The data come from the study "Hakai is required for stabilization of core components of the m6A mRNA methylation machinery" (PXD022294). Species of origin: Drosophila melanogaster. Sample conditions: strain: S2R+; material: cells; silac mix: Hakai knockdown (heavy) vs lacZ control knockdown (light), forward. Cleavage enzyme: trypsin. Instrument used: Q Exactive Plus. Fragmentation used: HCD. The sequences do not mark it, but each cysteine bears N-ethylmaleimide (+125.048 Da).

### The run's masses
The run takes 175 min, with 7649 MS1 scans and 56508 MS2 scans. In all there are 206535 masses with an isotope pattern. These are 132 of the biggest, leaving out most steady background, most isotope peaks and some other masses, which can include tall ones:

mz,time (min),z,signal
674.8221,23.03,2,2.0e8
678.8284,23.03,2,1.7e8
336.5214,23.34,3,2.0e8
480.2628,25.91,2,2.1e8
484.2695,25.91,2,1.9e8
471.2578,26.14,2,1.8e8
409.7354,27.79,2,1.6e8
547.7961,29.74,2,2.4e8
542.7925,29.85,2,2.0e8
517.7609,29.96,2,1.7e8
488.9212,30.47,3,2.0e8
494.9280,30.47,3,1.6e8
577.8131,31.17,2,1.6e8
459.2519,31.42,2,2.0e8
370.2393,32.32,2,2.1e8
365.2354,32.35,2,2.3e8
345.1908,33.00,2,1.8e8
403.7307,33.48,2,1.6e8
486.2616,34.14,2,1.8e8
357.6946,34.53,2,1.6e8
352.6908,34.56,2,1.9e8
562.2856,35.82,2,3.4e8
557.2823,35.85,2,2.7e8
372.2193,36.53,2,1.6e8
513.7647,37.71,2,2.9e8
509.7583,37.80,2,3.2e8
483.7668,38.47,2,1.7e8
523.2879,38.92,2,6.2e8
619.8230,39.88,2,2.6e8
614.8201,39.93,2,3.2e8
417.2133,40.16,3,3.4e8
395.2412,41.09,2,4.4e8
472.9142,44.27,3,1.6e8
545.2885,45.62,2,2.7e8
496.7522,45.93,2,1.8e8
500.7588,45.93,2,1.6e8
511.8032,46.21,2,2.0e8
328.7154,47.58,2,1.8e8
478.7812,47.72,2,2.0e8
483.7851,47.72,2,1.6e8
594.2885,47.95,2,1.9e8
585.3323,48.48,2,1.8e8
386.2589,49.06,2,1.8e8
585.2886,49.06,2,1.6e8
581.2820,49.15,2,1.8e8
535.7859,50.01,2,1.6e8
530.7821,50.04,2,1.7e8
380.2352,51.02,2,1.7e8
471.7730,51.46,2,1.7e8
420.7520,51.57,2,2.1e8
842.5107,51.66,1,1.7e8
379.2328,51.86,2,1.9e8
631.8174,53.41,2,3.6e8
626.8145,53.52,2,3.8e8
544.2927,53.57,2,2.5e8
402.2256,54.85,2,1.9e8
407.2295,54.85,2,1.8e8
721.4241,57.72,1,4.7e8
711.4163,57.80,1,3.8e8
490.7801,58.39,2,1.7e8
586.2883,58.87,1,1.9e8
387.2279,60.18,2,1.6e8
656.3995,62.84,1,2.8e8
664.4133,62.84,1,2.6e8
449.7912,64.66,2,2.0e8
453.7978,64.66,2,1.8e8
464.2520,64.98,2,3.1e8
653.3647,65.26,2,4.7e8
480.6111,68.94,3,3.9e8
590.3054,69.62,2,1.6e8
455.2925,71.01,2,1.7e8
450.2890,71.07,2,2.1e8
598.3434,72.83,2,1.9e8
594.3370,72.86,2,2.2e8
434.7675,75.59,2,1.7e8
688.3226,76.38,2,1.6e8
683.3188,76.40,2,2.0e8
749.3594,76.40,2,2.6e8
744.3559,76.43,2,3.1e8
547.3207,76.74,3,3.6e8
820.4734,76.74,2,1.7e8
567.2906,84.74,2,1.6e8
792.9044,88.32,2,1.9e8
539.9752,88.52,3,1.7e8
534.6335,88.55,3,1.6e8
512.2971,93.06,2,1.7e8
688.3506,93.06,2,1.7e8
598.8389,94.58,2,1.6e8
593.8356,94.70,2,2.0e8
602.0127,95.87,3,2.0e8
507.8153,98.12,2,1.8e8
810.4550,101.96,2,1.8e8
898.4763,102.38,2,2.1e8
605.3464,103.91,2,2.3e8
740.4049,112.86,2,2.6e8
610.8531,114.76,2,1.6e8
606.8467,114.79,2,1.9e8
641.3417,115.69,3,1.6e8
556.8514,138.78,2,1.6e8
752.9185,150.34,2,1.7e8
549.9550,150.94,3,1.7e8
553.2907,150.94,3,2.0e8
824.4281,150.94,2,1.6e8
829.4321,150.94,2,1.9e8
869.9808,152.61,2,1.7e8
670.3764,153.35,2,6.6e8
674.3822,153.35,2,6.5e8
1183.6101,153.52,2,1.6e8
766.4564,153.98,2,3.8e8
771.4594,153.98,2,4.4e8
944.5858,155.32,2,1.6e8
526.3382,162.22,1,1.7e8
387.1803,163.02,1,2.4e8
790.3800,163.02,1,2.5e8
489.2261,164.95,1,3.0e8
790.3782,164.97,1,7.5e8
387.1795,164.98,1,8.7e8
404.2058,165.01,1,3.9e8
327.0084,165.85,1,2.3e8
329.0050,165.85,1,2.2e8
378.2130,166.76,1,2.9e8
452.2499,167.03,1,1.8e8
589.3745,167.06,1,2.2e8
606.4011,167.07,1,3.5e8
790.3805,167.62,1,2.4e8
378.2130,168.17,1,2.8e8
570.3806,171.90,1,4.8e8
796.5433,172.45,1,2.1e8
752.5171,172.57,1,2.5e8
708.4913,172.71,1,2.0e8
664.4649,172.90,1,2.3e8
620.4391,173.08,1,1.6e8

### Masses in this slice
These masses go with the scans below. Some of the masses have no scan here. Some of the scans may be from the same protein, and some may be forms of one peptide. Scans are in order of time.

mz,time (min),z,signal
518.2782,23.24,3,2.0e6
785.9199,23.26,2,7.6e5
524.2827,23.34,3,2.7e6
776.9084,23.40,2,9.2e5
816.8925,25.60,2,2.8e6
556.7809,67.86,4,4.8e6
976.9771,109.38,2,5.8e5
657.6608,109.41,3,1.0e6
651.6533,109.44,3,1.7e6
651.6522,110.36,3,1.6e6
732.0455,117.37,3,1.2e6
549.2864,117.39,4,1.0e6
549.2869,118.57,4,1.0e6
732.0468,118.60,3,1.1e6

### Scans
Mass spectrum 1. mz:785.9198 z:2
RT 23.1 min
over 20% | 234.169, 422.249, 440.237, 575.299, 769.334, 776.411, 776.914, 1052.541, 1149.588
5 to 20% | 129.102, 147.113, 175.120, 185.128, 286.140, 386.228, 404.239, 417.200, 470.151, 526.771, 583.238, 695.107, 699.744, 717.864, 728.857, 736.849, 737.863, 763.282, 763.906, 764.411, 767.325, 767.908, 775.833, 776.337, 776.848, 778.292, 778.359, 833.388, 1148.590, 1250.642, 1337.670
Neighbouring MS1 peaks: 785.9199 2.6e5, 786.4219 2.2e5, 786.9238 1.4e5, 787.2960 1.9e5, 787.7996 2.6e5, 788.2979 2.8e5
Peak labels:
ion	m/z
y1 +R[+10.0083]	185.13
y10	1052.54
y10^2	526.77
y11 +P	1149.59
y11^2	575.30
y12 +T	1250.64
y13 +S	1337.67
y14^2 +P	717.86
b2 +K[+8.0142]P	234.17
b4 +ST	422.25
b4-H2O	404.24
precursor-H2O^2	776.91
PST internal	286.14
Call: K[+8.0142]PSTPPPSSNINASR[+10.0083]
Conf.: fairly confident, 90%

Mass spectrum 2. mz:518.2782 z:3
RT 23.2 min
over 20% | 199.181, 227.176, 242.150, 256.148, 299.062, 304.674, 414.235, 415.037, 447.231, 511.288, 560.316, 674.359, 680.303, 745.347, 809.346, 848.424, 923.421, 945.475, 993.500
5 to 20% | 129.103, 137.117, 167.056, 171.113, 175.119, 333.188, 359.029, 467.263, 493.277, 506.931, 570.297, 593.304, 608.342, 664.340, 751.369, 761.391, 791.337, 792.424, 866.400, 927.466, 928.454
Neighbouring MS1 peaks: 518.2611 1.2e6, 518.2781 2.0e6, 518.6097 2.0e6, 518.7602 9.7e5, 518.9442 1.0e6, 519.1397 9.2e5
Peak labels:
ion	m/z
y1 +R	175.12
y3 +AS	333.19
y4 +N	447.23
y5 +I	560.32
y6 +N	674.36
y7 +S	761.39
y8 +S	848.42
y9 +P	945.48
y11^2 +PP	570.30
y13^2 +ST	664.34
b4	414.24
b5 +P	511.29
b5^2	256.15
b6 +P	608.34
b6^2	304.67
b8 +PS	792.42
b10 +SN	993.50
y9-H2O	927.47
y9-NH3	928.45
b5-H2O	493.28
Call: KPSTPPPSSNINASR
Conf.: confident, 99%

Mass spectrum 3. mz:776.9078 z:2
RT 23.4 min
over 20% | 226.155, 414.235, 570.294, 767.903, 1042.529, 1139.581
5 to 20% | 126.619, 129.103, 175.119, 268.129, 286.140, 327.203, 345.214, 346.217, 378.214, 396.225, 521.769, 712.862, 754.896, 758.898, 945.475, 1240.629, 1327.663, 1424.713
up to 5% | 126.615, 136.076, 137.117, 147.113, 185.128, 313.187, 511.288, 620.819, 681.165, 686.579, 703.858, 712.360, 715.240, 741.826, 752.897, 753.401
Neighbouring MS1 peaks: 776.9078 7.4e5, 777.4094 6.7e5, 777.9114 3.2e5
Same neutral mass as scan 2, at another charge and at about the same time. Recurring here: that scan's b4, b5, y1, y9 and y11^2.
Peak labels:
ion	m/z
y1 +R	175.12
y9	945.48
y10 +P	1042.53
y10^2	521.77
y11 +P	1139.58
y11^2	570.29
y12 +T	1240.63
y12^2	620.82
y13 +S	1327.66
y14 +P	1424.71
y14^2	712.86
b2 +KP	226.16
b3 +S	313.19
b4 +T	414.24
b5 +P	511.29
y14-H2O^2	703.86
b4-H2O	396.23
precursor-H2O^2	767.90
PST-H2O internal	268.13
PST internal	286.14
Call: KPSTPPPSSNINASR
Conf.: confident, 99%

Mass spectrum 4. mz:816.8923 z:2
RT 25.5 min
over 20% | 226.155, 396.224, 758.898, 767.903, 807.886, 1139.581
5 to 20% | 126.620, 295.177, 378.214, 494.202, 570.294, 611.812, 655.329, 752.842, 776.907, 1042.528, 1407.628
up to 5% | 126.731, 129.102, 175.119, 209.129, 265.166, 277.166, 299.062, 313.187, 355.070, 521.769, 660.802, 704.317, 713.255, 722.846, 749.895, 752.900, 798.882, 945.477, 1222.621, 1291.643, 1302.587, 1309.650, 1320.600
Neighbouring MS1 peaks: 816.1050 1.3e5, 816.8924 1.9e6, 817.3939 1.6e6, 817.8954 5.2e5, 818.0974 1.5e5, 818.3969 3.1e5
Compared with scan 2, the neutral mass is about 79.96 Da heavier. The peaks in common include scan 2's y1, y9 and y11^2. Moved by the same mass, divided by the ion's charge: that scan's b4 to 494.20, y13^2 to 704.32.
Peak labels:
ion	m/z
y1 +R	175.12
y9	945.48
y10 +P	1042.53
y10^2	521.77
y11 +P	1139.58
y11^2	570.29
y12 +T[+79.9663]	1320.60
y12^2	660.80
y13 +S	1407.63
y13^2	704.32
y14^2 +P	752.84
b2 +KP	226.16
b3 +S	313.19
b4 +T[+79.9663]	494.20
y12-H3PO4	1222.62
y12-H2O	1302.59
y12-H3PO4^2	611.81
y13-H3PO4	1309.65
y13-H3PO4^2	655.33
b2-NH3	209.13
b3-H2O	295.18
b4-H3PO4	396.22
precursor-H3PO4^2	767.90
precursor-H2O^2	807.89
Call: KPST[+79.9663]PPPSSNINASR
Conf.: confident, 99%

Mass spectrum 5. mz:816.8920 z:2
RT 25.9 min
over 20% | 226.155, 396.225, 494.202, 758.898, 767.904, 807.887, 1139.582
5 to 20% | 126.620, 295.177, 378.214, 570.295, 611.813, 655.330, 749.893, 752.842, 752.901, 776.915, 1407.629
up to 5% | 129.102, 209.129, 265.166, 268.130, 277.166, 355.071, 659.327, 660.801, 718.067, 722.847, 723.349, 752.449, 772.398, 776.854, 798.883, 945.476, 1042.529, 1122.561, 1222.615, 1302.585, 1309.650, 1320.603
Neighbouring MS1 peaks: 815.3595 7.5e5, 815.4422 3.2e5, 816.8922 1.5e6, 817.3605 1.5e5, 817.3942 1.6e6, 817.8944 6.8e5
The same precursor as scan 4 and at about the same time. Recurring here: that scan's y9, y10, y11, y11^2, y12, y12^2, y13 and y14^2.
Peak labels:
ion	m/z
y9	945.48
y10 +P	1042.53
y11 +P	1139.58
y11^2	570.30
y12 +T[+79.9663]	1320.60
y12^2	660.80
y13 +S	1407.63
y14^2 +P	752.84
b2 +KP	226.16
b4 +ST[+79.9663]	494.20
y11-NH3	1122.56
y12-H3PO4	1222.62
y12-H2O	1302.59
y12-H3PO4^2	611.81
y13-H3PO4	1309.65
y13-H3PO4^2	655.33
b2-NH3	209.13
b3-H2O	295.18
b4-H3PO4	396.23
precursor-H3PO4^2	767.90
precursor-H2O^2	807.89
Call: KPST[+79.9663]PPPSSNINASR
Conf.: fairly confident, 90%

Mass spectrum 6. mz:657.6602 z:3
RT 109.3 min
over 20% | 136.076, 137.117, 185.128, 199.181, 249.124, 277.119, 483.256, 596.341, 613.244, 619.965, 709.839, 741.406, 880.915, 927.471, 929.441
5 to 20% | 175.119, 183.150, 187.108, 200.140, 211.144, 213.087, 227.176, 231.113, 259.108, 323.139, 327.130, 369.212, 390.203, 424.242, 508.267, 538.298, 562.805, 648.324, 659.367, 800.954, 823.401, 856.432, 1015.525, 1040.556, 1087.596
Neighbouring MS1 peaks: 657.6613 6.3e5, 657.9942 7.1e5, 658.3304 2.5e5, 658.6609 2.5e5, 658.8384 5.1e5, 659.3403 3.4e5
Peak labels:
ion	m/z
y1 +R[+10.0083]	185.13
y3 +PS	369.21
y4 +N	483.26
y5 +L	596.34
y7^2 +DK[+8.0142]	424.24
y9^2 +LD	538.30
y11^2 +CD	709.84
y13^2 +NI	823.40
y14^2 +D	880.92
y15^2 +P	929.44
y15^3	619.97
b2 +LP	211.14
a2	183.15
PDN internal	327.13
Call: LPDNICDLDDK[+8.0142]LNPSR[+10.0083]
Conf.: confident, 99%

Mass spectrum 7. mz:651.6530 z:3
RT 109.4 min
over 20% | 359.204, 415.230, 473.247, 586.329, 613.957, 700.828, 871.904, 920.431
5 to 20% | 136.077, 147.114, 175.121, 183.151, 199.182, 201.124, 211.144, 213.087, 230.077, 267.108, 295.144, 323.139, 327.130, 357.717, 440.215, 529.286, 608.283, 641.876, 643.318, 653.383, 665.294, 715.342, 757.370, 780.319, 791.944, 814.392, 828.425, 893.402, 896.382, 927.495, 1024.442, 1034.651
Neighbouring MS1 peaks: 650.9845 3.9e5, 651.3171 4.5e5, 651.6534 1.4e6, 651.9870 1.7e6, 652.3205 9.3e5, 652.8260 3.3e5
Compared with scan 6, the neutral mass is about 18.02 Da lighter. The peaks in common include scan 6's b2. Moved by the same mass, divided by the ion's charge: that scan's y7^2 to 415.23, y9^2 to 529.29, y11^2 to 700.83, y13^2 to 814.39, y14^2 to 871.90.
Peak labels:
ion	m/z
y1 +R	175.12
y3 +PS	359.20
y4 +N	473.25
y5 +L	586.33
y6^2 +K	357.72
y7^2 +D	415.23
y9^2 +LD	529.29
y11^2 +CD	700.83
y12^2 +I	757.37
y13^2 +N	814.39
y14^2 +D	871.90
y15^2 +P	920.43
y15^3	613.96
b2 +LP	211.14
b4 +DN	440.22
b7 +ICD	896.38
a2	183.15
PD internal	213.09
DN internal	230.08
PDN internal	327.13
Call: LPDNICDLDDKLNPSR
Conf.: confident, 99%

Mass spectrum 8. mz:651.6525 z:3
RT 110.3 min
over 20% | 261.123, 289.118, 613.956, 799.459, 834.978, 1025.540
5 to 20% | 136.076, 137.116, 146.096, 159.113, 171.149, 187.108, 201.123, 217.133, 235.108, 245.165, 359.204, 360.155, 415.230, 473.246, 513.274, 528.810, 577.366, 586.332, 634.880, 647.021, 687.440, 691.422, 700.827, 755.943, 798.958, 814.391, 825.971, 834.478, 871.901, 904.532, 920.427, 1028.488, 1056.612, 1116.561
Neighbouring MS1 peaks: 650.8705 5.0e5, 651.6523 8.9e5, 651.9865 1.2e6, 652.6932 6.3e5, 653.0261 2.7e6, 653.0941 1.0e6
Same precursor as scan 7. Recurring here: scan 7's y4, y5, y7^2, y11^2, y13^2, y14^2, y15^2 and y15^3.
Peak labels:
ion	m/z
y3 +PSR	359.20
y4 +N	473.25
y5 +L	586.33
y7^2 +DK	415.23
y11^2	700.83
y13^2 +NI	814.39
y14^2 +D	871.90
y15^2 +P	920.43
y15^3	613.96
Call: LPDNICDLDDKLNPSR
Conf.: fairly confident, 90%

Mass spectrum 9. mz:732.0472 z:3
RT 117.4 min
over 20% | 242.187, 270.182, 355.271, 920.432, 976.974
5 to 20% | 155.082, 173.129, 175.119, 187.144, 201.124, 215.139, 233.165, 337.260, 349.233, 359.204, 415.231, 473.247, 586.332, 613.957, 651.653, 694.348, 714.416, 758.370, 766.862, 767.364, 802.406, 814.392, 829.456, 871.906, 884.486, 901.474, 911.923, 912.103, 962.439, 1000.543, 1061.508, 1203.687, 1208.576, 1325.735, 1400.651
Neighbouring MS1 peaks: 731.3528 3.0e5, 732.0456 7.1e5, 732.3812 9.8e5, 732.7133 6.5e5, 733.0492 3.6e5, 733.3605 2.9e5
Relative to scan 7, the neutral mass is about 241.18 Da heavier. Shared peaks include scan 7's y3, y4, y5, y7^2, y13^2, y14^2, y15^2 and y15^3.
Peak labels:
ion	m/z
y1 +R	175.12
y3 +PS	359.20
y4 +N	473.25
y5 +L	586.33
y7 +DK	829.46
y7^2	415.23
y11	1400.65
y13^2 +NI	814.39
y14^2 +D	871.91
y15^2 +P	920.43
y15^3	613.96
y16^2 +L	976.97
y16^3	651.65
y17^3 +K	694.35
b2 +LK	242.19
b3 +L	355.27
y15-NH3^2	911.92
b3-H2O	337.26
Call: LKLPDNICDLDDKLNPSR
Conf.: confident, 99%

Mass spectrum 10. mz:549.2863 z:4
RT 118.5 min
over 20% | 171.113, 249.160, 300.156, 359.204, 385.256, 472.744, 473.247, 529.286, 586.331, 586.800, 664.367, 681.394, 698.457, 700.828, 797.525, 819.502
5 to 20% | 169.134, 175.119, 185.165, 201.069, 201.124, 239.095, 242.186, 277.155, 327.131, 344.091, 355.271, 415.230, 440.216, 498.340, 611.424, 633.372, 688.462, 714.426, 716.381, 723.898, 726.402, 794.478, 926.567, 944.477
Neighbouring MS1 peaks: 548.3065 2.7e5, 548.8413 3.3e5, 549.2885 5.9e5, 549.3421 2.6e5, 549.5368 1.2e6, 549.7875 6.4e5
Same neutral mass as scan 9, at another charge. Recurring here: scan 9's b2, b3, y1, y3, y4, y5 and y7^2.
Peak labels:
ion	m/z
y1 +R	175.12
y3 +PS	359.20
y4 +N	473.25
y5 +L	586.33
y6 +K	714.43
y7^2 +D	415.23
y7^3	277.16
y8 +D	944.48
y8^2	472.74
y9^2 +L	529.29
y10^2 +D	586.80
y11^2 +C	700.83
b2 +LK	242.19
b3 +L	355.27
b6 +PDN	681.39
b7 +I	794.48
b3-H2O^2	169.13
b6-NH3	664.37
PDN internal	327.13
CD internal	344.09
LPDN internal	440.22
Call: LKLPDNICDLDDKLNPSR
Conf.: confident, 99%

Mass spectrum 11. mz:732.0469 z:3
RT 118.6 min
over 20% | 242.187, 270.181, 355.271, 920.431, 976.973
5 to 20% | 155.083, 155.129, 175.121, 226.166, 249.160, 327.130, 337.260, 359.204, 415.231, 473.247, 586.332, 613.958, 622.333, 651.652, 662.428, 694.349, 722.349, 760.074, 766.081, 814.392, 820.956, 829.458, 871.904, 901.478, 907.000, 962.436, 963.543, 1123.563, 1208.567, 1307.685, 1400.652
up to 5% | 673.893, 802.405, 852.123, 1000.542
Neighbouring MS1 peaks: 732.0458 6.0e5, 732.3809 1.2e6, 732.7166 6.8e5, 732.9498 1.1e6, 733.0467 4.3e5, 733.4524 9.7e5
Same precursor as scan 9. Shared peaks include that scan's y11, y13^2, y14^2, y15^2, y15^3, y16^2, y16^3 and y17^3.
Peak labels:
ion	m/z
y1 +R	175.12
y3 +PS	359.20
y4 +N	473.25
y5 +L	586.33
y7 +DK	829.46
y7^2	415.23
y11	1400.65
y13^2 +NI	814.39
y14^2 +D	871.90
y15^2 +P	920.43
y15^3	613.96
y16^2 +L	976.97
y16^3	651.65
y17^3 +K	694.35
b2 +LK	242.19
b3 +L	355.27
b3-H2O	337.26
PDN internal	327.13
Call: LKLPDNICDLDDKLNPSR
Conf.: confident, 99%

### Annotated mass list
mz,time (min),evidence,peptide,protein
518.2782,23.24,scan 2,KPSTPPPSSNINASR,RhoGAP68F
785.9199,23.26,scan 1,K[+8.0142]PSTPPPSSNINASR[+10.0083],RhoGAP68F
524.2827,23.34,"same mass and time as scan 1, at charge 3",K[+8.0142]PSTPPPSSNINASR[+10.0083],RhoGAP68F
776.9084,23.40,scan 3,KPSTPPPSSNINASR,RhoGAP68F
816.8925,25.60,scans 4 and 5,KPST[+79.9663]PPPSSNINASR,RhoGAP68F
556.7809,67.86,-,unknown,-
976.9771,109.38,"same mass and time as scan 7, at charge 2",LPDNICDLDDKLNPSR,RhoGAP68F
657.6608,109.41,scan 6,LPDNICDLDDK[+8.0142]LNPSR[+10.0083],RhoGAP68F
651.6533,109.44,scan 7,LPDNICDLDDKLNPSR,RhoGAP68F
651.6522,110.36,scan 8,LPDNICDLDDKLNPSR,RhoGAP68F
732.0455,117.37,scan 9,LKLPDNICDLDDKLNPSR,RhoGAP68F
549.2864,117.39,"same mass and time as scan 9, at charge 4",LKLPDNICDLDDKLNPSR,RhoGAP68F
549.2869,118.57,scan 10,LKLPDNICDLDDKLNPSR,RhoGAP68F
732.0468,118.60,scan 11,LKLPDNICDLDDKLNPSR,RhoGAP68F

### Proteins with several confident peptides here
- Scans 1, 2, 3, 4, 5, 6, 7, 8, 9, 10 and 11: 3 peptides of Rho GTPase-activating protein 68F (RhoGAP68F, Q9VTU3). These scans cover residues 230-262 of its 476 residues.